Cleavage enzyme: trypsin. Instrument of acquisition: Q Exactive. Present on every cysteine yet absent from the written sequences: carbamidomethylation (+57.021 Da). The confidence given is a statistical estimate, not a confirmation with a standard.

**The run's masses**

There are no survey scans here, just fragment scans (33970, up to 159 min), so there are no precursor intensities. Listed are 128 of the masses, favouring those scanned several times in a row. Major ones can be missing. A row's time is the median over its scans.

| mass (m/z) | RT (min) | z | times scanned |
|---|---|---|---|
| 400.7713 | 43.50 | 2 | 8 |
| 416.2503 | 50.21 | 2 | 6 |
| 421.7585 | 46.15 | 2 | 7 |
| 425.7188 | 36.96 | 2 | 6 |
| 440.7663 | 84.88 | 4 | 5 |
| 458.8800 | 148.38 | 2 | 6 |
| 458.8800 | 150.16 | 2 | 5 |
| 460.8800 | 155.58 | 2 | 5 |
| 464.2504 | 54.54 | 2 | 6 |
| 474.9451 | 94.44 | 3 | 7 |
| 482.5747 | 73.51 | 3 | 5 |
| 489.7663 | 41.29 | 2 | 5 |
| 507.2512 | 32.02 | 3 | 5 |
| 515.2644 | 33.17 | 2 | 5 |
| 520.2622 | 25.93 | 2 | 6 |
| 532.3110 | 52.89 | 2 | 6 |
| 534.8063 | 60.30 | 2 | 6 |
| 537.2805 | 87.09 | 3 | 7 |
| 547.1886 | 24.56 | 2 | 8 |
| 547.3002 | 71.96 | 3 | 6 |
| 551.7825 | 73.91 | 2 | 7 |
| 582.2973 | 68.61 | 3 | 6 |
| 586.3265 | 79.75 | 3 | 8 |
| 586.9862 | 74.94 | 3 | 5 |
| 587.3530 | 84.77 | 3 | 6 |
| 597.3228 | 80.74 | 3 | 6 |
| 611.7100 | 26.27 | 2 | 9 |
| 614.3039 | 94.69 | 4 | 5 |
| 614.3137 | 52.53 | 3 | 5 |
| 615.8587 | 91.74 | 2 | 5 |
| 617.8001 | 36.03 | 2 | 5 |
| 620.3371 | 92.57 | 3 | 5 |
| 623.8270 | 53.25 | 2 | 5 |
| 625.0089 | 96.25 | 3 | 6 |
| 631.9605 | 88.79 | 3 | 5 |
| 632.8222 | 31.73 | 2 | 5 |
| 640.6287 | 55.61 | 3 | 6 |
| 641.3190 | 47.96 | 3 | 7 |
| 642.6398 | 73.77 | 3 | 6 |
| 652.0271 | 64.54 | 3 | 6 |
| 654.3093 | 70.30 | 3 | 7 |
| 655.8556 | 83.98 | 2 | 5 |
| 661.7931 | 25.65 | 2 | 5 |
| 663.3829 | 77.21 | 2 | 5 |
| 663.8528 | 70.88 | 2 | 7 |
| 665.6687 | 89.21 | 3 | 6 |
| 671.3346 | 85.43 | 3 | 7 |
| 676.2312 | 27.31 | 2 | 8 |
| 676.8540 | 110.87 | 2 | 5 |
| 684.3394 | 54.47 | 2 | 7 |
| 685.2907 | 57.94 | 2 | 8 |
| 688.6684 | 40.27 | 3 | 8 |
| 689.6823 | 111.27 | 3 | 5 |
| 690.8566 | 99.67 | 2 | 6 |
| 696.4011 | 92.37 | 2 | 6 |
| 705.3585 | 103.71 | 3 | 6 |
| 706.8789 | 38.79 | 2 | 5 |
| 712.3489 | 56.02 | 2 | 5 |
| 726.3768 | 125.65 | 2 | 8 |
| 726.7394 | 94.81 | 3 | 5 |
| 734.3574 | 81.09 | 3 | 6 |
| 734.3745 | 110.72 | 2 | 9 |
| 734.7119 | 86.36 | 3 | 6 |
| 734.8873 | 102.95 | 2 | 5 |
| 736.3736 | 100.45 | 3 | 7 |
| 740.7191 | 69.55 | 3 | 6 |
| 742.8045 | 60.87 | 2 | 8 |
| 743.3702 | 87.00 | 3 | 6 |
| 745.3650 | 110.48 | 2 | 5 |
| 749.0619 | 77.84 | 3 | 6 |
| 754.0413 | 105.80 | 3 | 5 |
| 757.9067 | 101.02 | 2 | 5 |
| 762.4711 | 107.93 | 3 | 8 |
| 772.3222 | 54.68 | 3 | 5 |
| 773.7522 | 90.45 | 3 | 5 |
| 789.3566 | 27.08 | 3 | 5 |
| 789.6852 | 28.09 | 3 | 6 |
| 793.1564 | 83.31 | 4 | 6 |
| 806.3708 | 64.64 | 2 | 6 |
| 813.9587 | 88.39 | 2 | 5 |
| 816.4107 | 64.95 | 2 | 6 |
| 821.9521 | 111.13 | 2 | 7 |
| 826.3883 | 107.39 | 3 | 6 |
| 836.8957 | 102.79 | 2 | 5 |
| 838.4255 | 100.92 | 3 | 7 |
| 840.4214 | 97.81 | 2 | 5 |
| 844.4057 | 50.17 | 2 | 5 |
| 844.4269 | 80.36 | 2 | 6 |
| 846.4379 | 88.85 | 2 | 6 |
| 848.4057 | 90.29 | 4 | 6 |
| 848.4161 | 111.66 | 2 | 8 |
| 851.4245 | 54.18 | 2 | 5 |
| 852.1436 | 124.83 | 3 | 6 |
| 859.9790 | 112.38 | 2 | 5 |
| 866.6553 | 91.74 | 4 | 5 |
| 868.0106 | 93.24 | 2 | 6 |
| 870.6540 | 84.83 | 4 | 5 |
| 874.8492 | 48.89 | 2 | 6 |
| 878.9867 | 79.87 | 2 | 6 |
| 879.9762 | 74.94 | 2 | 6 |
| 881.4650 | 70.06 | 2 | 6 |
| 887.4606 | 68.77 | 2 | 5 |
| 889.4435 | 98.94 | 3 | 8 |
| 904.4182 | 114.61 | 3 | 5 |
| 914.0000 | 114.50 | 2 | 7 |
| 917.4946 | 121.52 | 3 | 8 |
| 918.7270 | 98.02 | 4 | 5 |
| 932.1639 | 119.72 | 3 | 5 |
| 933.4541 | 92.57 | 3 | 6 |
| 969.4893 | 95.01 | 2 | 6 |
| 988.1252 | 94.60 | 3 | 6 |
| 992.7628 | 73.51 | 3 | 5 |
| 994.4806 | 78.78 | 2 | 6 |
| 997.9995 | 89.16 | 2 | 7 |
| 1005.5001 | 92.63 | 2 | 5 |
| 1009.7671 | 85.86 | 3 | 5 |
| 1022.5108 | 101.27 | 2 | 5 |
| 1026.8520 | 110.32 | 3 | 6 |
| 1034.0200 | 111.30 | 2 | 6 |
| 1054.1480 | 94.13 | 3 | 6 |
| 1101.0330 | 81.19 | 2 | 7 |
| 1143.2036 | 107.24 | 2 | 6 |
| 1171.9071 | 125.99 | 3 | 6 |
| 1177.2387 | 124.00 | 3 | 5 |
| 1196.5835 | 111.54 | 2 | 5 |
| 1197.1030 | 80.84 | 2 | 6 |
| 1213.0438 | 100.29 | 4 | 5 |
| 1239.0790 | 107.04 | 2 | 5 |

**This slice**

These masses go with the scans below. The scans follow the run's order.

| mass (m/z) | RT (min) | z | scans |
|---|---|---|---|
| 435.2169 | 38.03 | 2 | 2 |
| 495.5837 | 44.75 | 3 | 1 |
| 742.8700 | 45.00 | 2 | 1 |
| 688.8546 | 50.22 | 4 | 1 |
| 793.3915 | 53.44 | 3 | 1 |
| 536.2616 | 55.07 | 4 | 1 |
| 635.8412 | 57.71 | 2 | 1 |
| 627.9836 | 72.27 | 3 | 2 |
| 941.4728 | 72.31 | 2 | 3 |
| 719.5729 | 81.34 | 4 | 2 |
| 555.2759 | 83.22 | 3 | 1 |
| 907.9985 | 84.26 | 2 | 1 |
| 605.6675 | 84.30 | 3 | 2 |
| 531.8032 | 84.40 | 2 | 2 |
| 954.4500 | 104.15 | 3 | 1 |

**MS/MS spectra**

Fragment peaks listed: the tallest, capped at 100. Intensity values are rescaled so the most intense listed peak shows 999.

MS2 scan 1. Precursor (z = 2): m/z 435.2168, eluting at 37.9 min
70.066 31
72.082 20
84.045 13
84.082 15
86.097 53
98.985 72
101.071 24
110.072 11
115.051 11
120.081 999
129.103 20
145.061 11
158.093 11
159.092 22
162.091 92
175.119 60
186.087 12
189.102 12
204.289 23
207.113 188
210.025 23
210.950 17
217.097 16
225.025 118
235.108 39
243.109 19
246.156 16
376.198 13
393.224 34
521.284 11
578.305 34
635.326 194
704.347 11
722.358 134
Peptide candidates:
1) FSGGQFAR [0.99]
Matched peaks:
m/z 84.045: imm Q-NH3
m/z 101.071: imm Q
m/z 115.051: internal-GG
m/z 120.081: imm F
m/z 145.061: internal-SG
m/z 158.093: y_1-NH3
m/z 175.119: y_1
m/z 186.087: internal-GQ
m/z 207.113: a_2
m/z 217.097: b_2-H2O
m/z 235.108: b_2
m/z 243.109: internal-GGQ
m/z 246.156: y_2
m/z 376.198: y_3-NH3
m/z 393.224: y_3
m/z 521.284: y_4
m/z 578.305: y_5
m/z 635.326: y_6
m/z 704.347: y_7-H2O
m/z 722.358: y_7

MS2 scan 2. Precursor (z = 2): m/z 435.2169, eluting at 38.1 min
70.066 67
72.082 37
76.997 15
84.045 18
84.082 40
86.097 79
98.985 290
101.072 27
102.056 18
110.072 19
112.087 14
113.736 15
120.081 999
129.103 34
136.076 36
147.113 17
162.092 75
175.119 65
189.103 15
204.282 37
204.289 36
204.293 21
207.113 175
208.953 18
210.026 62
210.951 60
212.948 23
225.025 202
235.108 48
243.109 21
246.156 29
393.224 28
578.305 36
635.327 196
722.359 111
Same precursor as scan 1 and at about the same time. Shared peaks include that scan's b_2, y_1, y_2, y_3, y_5, y_6 and y_7.
Peptide candidates:
1) FSGGQFAR [0.99]
Matched peaks:
m/z 84.045: imm Q-NH3
m/z 101.072: imm Q
m/z 112.087: imm R-NH3
m/z 120.081: imm F
m/z 175.119: y_1
m/z 207.113: a_2
m/z 235.108: b_2
m/z 243.109: internal-GGQ
m/z 246.156: y_2
m/z 393.224: y_3
m/z 578.305: y_5
m/z 635.327: y_6
m/z 722.359: y_7

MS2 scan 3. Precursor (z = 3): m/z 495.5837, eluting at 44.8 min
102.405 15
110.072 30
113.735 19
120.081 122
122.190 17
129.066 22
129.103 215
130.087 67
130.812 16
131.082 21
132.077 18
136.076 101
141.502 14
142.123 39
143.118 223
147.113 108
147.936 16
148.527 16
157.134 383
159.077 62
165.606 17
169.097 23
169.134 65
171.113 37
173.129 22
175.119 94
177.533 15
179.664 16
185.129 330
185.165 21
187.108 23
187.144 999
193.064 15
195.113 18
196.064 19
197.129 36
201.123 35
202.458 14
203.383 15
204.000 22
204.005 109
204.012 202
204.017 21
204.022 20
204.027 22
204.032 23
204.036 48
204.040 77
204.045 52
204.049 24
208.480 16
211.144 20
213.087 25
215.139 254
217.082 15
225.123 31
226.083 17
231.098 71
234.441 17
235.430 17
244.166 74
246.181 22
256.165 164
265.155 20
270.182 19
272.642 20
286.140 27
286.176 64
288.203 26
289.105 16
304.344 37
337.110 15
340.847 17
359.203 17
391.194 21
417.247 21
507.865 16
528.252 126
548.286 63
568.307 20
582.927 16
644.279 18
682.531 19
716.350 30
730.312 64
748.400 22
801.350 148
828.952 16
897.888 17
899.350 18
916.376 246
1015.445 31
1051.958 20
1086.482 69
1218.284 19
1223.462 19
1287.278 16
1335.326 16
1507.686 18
Peptide candidates:
1) TIAIAVDASDHSER [0.99]
Matched peaks:
m/z 110.072: imm H
m/z 175.119: y_1
m/z 187.144: a_2
m/z 197.129: b_2-H2O
m/z 215.139: b_2
m/z 256.165: internal-AIA
m/z 286.140: internal-AVD
m/z 286.176: b_3
m/z 391.194: y_3
m/z 528.252: y_4
m/z 730.312: y_6
m/z 801.350: y_7
m/z 899.350: y_8-NH3
m/z 916.376: y_8
m/z 1015.445: y_9
m/z 1086.482: y_10

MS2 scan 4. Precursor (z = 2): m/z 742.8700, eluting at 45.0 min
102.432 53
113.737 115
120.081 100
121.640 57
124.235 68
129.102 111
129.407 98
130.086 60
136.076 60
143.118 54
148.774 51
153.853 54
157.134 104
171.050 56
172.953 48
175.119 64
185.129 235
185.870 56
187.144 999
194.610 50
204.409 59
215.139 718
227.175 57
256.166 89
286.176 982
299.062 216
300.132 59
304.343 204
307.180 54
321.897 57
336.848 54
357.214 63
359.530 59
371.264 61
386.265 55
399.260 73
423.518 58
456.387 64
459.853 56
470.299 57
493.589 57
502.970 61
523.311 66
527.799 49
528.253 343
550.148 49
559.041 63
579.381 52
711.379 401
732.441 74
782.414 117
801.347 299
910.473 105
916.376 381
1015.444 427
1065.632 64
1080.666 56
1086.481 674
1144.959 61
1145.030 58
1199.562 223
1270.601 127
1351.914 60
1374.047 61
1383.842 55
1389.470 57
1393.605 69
The same neutral mass as scan 3, in a different charge state and at about the same time. Shared peaks include scan 3's b_2, b_3, y_1, y_4, y_7, y_8, y_9 and y_10.
Peptide candidates:
1) TIAIAVDASDHSER [0.99]
Matched peaks:
m/z 157.134: internal-IA-CO
m/z 175.119: y_1
m/z 185.129: internal-IA
m/z 187.144: a_2
m/z 215.139: b_2
m/z 256.166: internal-AIA
m/z 286.176: b_3
m/z 371.264: a_4
m/z 399.260: b_4
m/z 470.299: b_5
m/z 528.253: y_4
m/z 801.347: y_7
m/z 916.376: y_8
m/z 1015.444: y_9
m/z 1086.481: y_10
m/z 1199.562: y_11
m/z 1270.601: y_12

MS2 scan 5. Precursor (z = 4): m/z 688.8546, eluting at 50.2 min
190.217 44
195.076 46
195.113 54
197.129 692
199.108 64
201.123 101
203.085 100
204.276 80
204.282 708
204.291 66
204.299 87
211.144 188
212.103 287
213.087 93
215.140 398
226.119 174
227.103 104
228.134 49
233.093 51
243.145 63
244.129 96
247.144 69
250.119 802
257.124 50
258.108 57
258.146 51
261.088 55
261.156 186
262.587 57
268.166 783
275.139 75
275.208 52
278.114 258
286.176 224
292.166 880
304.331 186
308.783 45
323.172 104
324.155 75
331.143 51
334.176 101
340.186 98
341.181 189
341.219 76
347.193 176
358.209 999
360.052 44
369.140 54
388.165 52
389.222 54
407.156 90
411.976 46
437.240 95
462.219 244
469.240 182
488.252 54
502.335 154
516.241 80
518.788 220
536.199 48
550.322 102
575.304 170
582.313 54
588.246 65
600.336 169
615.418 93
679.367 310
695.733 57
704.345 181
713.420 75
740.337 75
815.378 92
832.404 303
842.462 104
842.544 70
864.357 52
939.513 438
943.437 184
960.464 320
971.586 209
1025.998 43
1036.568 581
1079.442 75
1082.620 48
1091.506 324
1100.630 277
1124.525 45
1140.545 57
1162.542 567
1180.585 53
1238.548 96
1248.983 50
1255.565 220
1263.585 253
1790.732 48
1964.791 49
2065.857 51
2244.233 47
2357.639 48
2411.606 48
Peptide candidates:
1) AVYKPIYNHDTGNKDPPELIEPNK [0.90]
Matched peaks:
m/z 243.145: y_2-H2O
m/z 244.129: y_4 2+
m/z 261.156: y_2
m/z 324.155: internal-PPE
m/z 334.176: b_3
m/z 340.186: internal-PEL
m/z 341.181: y_3-NH3
m/z 358.209: y_3
m/z 389.222: internal-YKP
m/z 437.240: internal-PPEL
m/z 469.240: y_4-H2O
m/z 488.252: internal-PIYN
m/z 518.788: y_9 2+
m/z 550.322: internal-PPELI
m/z 582.313: internal-PELIE
m/z 600.336: y_5
m/z 679.367: internal-PPELIE
m/z 713.420: y_6
m/z 740.337: internal-PIYNHD
m/z 842.462: y_7
m/z 939.513: y_8
m/z 1036.568: y_9
Likely interfering peptide: ITAMQQELDAEK (2+, m/z 688.84): b_2 215.140, b_3 286.176, y_3 347.193, y_4 462.219, y_5 575.304, y_6 704.345, y_7 832.404, y_8 960.464, y_9 1091.506, y_10 1162.542, y_11 1263.585

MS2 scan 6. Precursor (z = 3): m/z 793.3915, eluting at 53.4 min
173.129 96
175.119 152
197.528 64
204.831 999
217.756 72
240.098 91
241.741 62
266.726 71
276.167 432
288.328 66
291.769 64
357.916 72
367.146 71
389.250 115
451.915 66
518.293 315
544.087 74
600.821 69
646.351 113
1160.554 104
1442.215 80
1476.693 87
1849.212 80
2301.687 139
Peptide candidates:
1) SLGRPFATDTTAEEQQQEITR [0.90]
Matched peaks:
m/z 173.129: a_2
m/z 175.119: y_1
m/z 276.167: y_2
m/z 389.250: y_3
m/z 518.293: y_4
m/z 646.351: y_5
m/z 1160.554: y_9
m/z 1476.693: b_14

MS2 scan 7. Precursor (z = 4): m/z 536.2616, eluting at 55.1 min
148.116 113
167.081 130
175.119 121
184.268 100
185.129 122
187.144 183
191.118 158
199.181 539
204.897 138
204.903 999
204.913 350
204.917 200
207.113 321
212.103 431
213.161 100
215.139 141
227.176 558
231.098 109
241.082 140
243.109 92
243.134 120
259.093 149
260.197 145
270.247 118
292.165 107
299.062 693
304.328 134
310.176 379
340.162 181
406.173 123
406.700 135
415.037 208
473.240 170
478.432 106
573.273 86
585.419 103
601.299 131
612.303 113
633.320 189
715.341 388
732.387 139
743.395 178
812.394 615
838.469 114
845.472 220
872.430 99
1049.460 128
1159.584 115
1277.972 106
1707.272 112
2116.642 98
Peptide candidates:
1) KKDELEEETLDPNQYYK [0.90]
Matched peaks:
m/z 292.165: y_2-H2O
m/z 310.176: y_2
m/z 406.700: y_6 2+
m/z 473.240: y_3
m/z 601.299: y_4
m/z 715.341: y_5
m/z 743.395: b_6
m/z 812.394: y_6
m/z 872.430: b_7

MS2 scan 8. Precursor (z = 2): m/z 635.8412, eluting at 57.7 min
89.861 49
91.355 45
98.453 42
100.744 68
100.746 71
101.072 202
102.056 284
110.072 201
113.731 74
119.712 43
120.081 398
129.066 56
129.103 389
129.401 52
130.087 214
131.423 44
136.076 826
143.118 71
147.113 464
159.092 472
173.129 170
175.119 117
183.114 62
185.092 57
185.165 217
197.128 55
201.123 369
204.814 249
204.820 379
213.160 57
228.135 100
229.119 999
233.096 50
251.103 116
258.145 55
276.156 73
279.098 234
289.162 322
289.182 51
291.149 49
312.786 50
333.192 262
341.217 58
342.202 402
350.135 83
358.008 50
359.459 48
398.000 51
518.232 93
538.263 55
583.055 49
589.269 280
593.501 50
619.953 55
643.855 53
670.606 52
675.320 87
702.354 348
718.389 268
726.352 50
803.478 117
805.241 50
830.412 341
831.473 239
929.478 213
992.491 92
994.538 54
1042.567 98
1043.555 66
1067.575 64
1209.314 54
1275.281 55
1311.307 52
Peptide candidates:
1) VELVQLANDNR [0.99]
Matched peaks:
m/z 101.072: imm Q
m/z 102.056: imm E
m/z 175.119: y_1
m/z 201.123: a_2
m/z 229.119: b_2
m/z 289.162: y_2
m/z 341.217: internal-LVQ
m/z 342.202: b_3
m/z 518.232: y_4
m/z 589.269: y_5
m/z 702.354: y_6
m/z 830.412: y_7
m/z 929.478: y_8
m/z 1042.567: y_9

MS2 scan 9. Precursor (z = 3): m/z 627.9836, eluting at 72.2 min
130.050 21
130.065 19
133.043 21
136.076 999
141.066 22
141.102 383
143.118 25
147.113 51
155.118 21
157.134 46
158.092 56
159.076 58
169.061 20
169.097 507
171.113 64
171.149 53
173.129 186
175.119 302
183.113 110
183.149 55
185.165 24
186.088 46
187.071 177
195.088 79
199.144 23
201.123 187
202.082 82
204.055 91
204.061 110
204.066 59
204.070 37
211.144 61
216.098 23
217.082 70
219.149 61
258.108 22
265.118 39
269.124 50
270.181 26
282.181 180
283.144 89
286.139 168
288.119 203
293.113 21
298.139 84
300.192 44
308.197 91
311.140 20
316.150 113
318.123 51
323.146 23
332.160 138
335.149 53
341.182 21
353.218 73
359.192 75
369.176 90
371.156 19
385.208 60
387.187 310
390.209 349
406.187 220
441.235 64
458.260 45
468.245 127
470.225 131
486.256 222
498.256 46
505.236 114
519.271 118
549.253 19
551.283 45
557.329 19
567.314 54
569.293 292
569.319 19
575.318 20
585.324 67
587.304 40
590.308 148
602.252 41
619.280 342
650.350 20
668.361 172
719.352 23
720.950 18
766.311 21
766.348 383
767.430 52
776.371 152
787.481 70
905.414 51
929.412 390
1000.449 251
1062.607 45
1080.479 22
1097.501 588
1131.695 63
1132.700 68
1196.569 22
Peptide candidates:
1) VTDAVVTVPAYFNDSQR [0.99]
Matched peaks:
m/z 136.076: imm Y
m/z 141.102: internal-PA-CO
m/z 143.118: internal-AV-CO
m/z 158.092: y_1-NH3
m/z 159.076: internal-DA-CO
m/z 169.097: internal-PA
m/z 171.113: internal-AV
m/z 171.149: internal-VV-CO
m/z 173.129: a_2
m/z 175.119: y_1
m/z 183.113: b_2-H2O
m/z 187.071: internal-DA
m/z 199.144: internal-VV
m/z 201.123: b_2
m/z 216.098: internal-SQ
m/z 217.082: internal-TD
m/z 270.181: internal-AVV
m/z 282.181: internal-VVT-H2O
m/z 283.144: internal-YF-CO
m/z 286.139: internal-DAV
m/z 288.119: internal-TDA
m/z 298.139: b_3-H2O
m/z 300.192: internal-VVT
m/z 311.140: internal-YF
m/z 316.150: b_3
m/z 332.160: internal-PAY
m/z 359.192: a_4
m/z 369.176: b_4-H2O
m/z 385.208: internal-DAVV
m/z 387.187: b_4
m/z 390.209: y_3
m/z 458.260: a_5
m/z 468.245: b_5-H2O
m/z 486.256: b_5
m/z 505.236: y_4
m/z 549.253: y_9 2+
m/z 557.329: a_6
m/z 567.314: b_6-H2O
m/z 585.324: b_6
m/z 602.252: y_5-NH3
m/z 619.280: y_5
m/z 668.361: b_7-H2O
m/z 766.348: y_6
m/z 767.430: b_8-H2O
m/z 929.412: y_7
m/z 1000.449: y_8
m/z 1080.479: y_9-NH3
m/z 1097.501: y_9
m/z 1196.569: y_10
Likely interfering peptide: QIRPNKPALLPPLYEGEALACR (4+, m/z 627.35): y_2 335.149, y_3 406.187, y_4 519.271, y_5 590.308, y_6 719.352, y_7 776.371, y_8 905.414, b_10 1131.695

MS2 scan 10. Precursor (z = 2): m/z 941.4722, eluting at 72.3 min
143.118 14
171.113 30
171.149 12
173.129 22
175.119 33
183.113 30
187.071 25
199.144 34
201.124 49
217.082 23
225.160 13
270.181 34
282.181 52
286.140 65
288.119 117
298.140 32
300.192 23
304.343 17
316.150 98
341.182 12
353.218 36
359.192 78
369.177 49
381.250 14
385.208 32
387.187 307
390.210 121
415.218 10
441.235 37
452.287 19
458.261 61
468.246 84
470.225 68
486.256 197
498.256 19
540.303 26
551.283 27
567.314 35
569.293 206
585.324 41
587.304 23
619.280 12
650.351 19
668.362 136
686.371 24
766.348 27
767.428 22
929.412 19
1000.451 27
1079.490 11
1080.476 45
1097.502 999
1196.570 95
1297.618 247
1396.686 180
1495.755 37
Same neutral mass as scan 9, at another charge and at about the same time. The peaks in common include scan 9's y_1, y_3, y_5, y_6, y_7, y_8, y_9 and y_10.
Peptide candidates:
1) VTDAVVTVPAYFNDSQR [0.99]
Matched peaks:
m/z 143.118: internal-AV-CO
m/z 171.113: internal-AV
m/z 171.149: internal-VV-CO
m/z 173.129: a_2
m/z 175.119: y_1
m/z 183.113: b_2-H2O
m/z 187.071: internal-DA
m/z 199.144: internal-VV
m/z 201.124: b_2
m/z 217.082: internal-TD
m/z 270.181: internal-AVV
m/z 282.181: internal-VVT-H2O
m/z 286.140: internal-DAV
m/z 288.119: internal-TDA
m/z 298.140: b_3-H2O
m/z 300.192: internal-VVT
m/z 316.150: b_3
m/z 359.192: a_4
m/z 369.177: b_4-H2O
m/z 385.208: internal-DAVV
m/z 387.187: b_4
m/z 390.210: y_3
m/z 458.261: a_5
m/z 468.246: b_5-H2O
m/z 486.256: b_5
m/z 567.314: b_6-H2O
m/z 585.324: b_6
m/z 619.280: y_5
m/z 668.362: b_7-H2O
m/z 686.371: b_7
m/z 766.348: y_6
m/z 767.428: b_8-H2O
m/z 929.412: y_7
m/z 1000.451: y_8
m/z 1079.490: y_9-H2O
m/z 1080.476: y_9-NH3
m/z 1097.502: y_9
m/z 1196.570: y_10
m/z 1297.618: y_11
m/z 1396.686: y_12
m/z 1495.755: y_13

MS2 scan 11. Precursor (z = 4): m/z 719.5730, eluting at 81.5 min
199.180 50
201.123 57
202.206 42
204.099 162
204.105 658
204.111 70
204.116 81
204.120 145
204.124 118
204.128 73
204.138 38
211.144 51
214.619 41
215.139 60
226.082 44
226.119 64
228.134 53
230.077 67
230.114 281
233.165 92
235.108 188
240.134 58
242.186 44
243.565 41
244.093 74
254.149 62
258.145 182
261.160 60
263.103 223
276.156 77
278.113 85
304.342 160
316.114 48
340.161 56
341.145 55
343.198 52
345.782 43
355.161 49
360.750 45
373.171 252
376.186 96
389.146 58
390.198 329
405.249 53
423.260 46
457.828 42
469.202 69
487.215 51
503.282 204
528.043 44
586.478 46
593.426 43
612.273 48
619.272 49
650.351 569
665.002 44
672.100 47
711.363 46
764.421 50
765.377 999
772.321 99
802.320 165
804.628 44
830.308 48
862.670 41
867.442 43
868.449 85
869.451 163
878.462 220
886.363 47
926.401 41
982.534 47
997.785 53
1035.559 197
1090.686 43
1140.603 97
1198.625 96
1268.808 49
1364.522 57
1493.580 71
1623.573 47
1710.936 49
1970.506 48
Peptide candidates:
1) DNKEGEEYNGGREEQDFIDFLNEK [0.90]
Matched peaks:
m/z 230.077: b_2
m/z 235.108: b_4-H2O 2+
m/z 258.145: y_2-H2O
m/z 276.156: y_2
m/z 316.114: internal-EGE
m/z 340.161: b_3-H2O
m/z 341.145: b_3-NH3
m/z 373.171: y_3-NH3
m/z 376.186: internal-DFI
m/z 390.198: y_3
m/z 469.202: b_4-H2O
m/z 487.215: b_4
m/z 503.282: y_4
m/z 650.351: y_5
m/z 765.377: y_6
m/z 802.320: b_7
m/z 878.462: y_7

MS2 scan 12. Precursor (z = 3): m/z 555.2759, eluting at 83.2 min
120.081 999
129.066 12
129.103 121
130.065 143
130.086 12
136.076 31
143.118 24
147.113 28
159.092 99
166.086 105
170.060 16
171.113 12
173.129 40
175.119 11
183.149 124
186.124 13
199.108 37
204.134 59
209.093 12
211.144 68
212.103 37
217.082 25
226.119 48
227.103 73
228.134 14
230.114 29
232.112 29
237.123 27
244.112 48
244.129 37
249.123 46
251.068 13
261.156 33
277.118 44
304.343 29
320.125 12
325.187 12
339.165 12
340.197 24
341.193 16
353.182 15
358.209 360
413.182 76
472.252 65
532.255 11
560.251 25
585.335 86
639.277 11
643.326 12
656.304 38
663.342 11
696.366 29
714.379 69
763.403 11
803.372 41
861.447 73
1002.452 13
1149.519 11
Peptide candidates:
1) DKPEWFFELNPGGK [0.99]
Matched peaks:
m/z 120.081: imm F
m/z 129.103: y_1-H2O
m/z 130.086: y_1-NH3
m/z 147.113: y_1
m/z 159.092: imm W
m/z 186.124: y_2-H2O
m/z 204.134: y_2
m/z 212.103: internal-NP
m/z 226.119: b_2-H2O
m/z 227.103: b_2-NH3
m/z 228.134: internal-LN
m/z 244.129: b_2
m/z 249.123: internal-FE-CO
m/z 261.156: y_3
m/z 277.118: internal-FE
m/z 325.187: internal-LNP
m/z 340.197: y_4-H2O
m/z 358.209: y_4
m/z 413.182: internal-PEW
m/z 472.252: y_5
m/z 560.251: internal-PEWF
m/z 585.335: y_6
m/z 639.277: b_5-NH3
m/z 656.304: b_5
m/z 696.366: y_7-H2O
m/z 714.379: y_7
m/z 803.372: b_6
m/z 861.447: y_8

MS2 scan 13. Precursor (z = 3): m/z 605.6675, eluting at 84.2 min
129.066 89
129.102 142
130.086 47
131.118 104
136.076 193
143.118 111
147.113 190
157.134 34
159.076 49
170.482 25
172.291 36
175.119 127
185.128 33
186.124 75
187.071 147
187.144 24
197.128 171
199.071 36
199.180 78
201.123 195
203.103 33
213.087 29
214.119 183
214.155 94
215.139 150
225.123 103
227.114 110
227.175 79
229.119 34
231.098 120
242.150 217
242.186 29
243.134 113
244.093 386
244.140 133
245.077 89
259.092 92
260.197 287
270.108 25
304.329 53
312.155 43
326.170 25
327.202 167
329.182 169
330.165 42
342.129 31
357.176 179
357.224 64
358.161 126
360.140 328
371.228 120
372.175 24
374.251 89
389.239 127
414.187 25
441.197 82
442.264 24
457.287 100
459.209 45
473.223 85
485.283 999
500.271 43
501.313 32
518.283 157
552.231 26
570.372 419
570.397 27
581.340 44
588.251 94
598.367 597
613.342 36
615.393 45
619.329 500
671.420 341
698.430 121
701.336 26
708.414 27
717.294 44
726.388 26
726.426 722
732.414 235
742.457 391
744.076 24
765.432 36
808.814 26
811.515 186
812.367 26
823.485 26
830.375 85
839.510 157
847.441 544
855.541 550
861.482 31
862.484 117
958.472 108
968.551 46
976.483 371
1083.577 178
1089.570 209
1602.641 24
Peptide candidates:
1) SRLQIQLEDITEELK [0.99]
Matched peaks:
m/z 129.102: y_1-H2O
m/z 130.086: y_1-NH3
m/z 147.113: y_1
m/z 187.144: internal-IT-CO
m/z 197.128: internal-IT-H2O
m/z 201.123: internal-DI-CO
m/z 203.103: internal-TE-CO
m/z 213.087: internal-TE-H2O
m/z 214.155: internal-LQ-CO
m/z 215.139: internal-IT
m/z 225.123: internal-LE-H2O
m/z 227.114: b_2-NH3
m/z 229.119: internal-DI
m/z 231.098: internal-TE
m/z 242.150: internal-LQ
m/z 242.186: y_2-H2O
m/z 243.134: internal-LE
m/z 244.140: b_2
m/z 245.077: internal-ED
m/z 259.092: internal-EE
m/z 260.197: y_2
m/z 312.155: internal-DIT-H2O
m/z 330.165: internal-DIT
m/z 342.129: internal-TEE-H2O
m/z 357.224: b_3
m/z 358.161: internal-LED
m/z 360.140: internal-TEE
m/z 371.228: y_3-H2O
m/z 372.175: internal-EEL
m/z 389.239: y_3
m/z 457.287: a_4
m/z 459.209: internal-EDIT
m/z 473.223: internal-ITEE
m/z 485.283: b_4
m/z 500.271: y_4-H2O
m/z 518.283: y_4
m/z 570.372: a_5
m/z 581.340: b_5-NH3
m/z 598.367: b_5
m/z 619.329: y_5
m/z 698.430: a_6
m/z 708.414: b_6-H2O
m/z 726.426: b_6
m/z 732.414: y_6
m/z 811.515: a_7
m/z 839.510: b_7
m/z 847.441: y_7
m/z 958.472: y_8-H2O
m/z 968.551: b_8
m/z 976.483: y_8
m/z 1083.577: b_9
m/z 1089.570: y_9
Likely interfering peptide: DAGIIAGLNVLR (2+, m/z 606.36): y_1 175.119, b_2 187.071, b_3 244.093, b_4 357.176, y_4 501.313, y_6 671.420, y_7 742.457, y_8 855.541

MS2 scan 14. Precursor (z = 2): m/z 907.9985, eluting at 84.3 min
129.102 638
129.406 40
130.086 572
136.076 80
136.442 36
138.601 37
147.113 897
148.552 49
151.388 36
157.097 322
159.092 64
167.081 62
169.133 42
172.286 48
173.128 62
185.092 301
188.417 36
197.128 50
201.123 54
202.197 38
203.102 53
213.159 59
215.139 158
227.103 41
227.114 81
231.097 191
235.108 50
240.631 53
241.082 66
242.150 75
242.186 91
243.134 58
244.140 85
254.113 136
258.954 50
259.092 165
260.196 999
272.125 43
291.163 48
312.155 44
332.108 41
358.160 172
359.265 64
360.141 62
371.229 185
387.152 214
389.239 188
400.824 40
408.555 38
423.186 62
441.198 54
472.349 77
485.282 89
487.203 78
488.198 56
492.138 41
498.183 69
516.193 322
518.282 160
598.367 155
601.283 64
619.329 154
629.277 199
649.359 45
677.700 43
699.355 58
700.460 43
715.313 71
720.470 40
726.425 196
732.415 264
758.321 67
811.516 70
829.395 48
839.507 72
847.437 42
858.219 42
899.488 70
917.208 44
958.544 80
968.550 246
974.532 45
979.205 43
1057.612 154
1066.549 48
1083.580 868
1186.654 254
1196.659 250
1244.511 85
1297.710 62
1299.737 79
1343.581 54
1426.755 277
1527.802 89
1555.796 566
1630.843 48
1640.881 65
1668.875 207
Same neutral mass as scan 13, at another charge and at about the same time. Shared peaks include scan 13's b_9, y_1, y_2, y_3, y_4, y_5, y_6 and y_7.
Peptide candidates:
1) SRLQIQLEDITEELK [0.99]
Matched peaks:
m/z 129.102: y_1-H2O
m/z 130.086: y_1-NH3
m/z 147.113: y_1
m/z 197.128: internal-IT-H2O
m/z 203.102: internal-TE-CO
m/z 215.139: internal-IT
m/z 227.114: b_2-NH3
m/z 231.097: internal-TE
m/z 241.082: internal-EE-H2O
m/z 242.150: internal-LQ
m/z 242.186: y_2-H2O
m/z 243.134: internal-LE
m/z 244.140: b_2
m/z 259.092: internal-EE
m/z 260.196: y_2
m/z 358.160: internal-LED
m/z 360.141: internal-TEE
m/z 371.229: y_3-H2O
m/z 389.239: y_3
m/z 485.282: b_4
m/z 518.282: y_4
m/z 598.367: b_5
m/z 619.329: y_5
m/z 649.359: b_11 2+
m/z 726.425: b_6
m/z 732.415: y_6
m/z 811.516: a_7
m/z 839.507: b_7
m/z 847.437: y_7
m/z 899.488: parent-NH3 2+
m/z 968.550: b_8
m/z 1066.549: b_9-NH3
m/z 1083.580: b_9
m/z 1196.659: b_10
m/z 1297.710: b_11
m/z 1426.755: b_12
m/z 1527.802: a_13
m/z 1555.796: b_13
m/z 1640.881: a_14
m/z 1668.875: b_14

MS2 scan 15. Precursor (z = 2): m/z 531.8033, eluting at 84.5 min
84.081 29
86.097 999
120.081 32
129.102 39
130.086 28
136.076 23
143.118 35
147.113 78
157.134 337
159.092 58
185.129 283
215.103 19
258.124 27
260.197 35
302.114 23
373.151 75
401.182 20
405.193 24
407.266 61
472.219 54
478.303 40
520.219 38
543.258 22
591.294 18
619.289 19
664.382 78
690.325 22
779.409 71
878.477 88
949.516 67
Peptide candidates:
1) IAVDWAFIK [0.99]
Matched peaks:
m/z 84.081: imm K-NH3
m/z 86.097: imm L/I
m/z 120.081: imm F
m/z 129.102: y_1-H2O
m/z 130.086: y_1-NH3
m/z 147.113: y_1
m/z 157.134: a_2
m/z 159.092: imm W
m/z 185.129: b_2
m/z 215.103: internal-VD
m/z 258.124: internal-WA
m/z 260.197: y_2
m/z 302.114: internal-DW
m/z 373.151: internal-DWA
m/z 401.182: internal-VDW
m/z 405.193: internal-WAF
m/z 407.266: y_3
m/z 472.219: internal-AVDW
m/z 478.303: y_4
m/z 520.219: internal-DWAF
m/z 664.382: y_5
m/z 779.409: y_6
m/z 878.477: y_7
m/z 949.516: y_8

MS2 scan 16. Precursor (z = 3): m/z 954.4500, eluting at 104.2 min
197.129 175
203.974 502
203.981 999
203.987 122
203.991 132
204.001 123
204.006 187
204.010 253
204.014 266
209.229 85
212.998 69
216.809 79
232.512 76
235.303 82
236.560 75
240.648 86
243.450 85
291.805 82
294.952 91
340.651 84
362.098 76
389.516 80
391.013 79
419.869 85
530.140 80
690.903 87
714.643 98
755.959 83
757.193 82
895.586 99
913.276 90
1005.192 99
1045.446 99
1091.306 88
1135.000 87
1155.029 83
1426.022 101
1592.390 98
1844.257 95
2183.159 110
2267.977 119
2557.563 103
Peptide candidates: not identified

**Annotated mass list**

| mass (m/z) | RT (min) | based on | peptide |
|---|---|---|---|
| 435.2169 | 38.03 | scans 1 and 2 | FSGGQFAR |
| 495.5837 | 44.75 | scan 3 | TIAIAVDASDHSER |
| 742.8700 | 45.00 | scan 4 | TIAIAVDASDHSER |
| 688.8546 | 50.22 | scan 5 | AVYKPIYNHDTGNKDPPELIEPNK |
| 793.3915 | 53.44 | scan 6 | SLGRPFATDTTAEEQQQEITR |
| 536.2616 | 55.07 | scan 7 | KKDELEEETLDPNQYYK |
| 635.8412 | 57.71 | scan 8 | VELVQLANDNR |
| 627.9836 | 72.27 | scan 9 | VTDAVVTVPAYFNDSQR |
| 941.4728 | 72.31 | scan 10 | VTDAVVTVPAYFNDSQR |
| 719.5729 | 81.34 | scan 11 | DNKEGEEYNGGREEQDFIDFLNEK |
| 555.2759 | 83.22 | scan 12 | DKPEWFFELNPGGK |
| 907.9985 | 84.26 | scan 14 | SRLQIQLEDITEELK |
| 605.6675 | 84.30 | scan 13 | SRLQIQLEDITEELK |
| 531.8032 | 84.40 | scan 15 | IAVDWAFIK |
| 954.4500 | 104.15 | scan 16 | no label |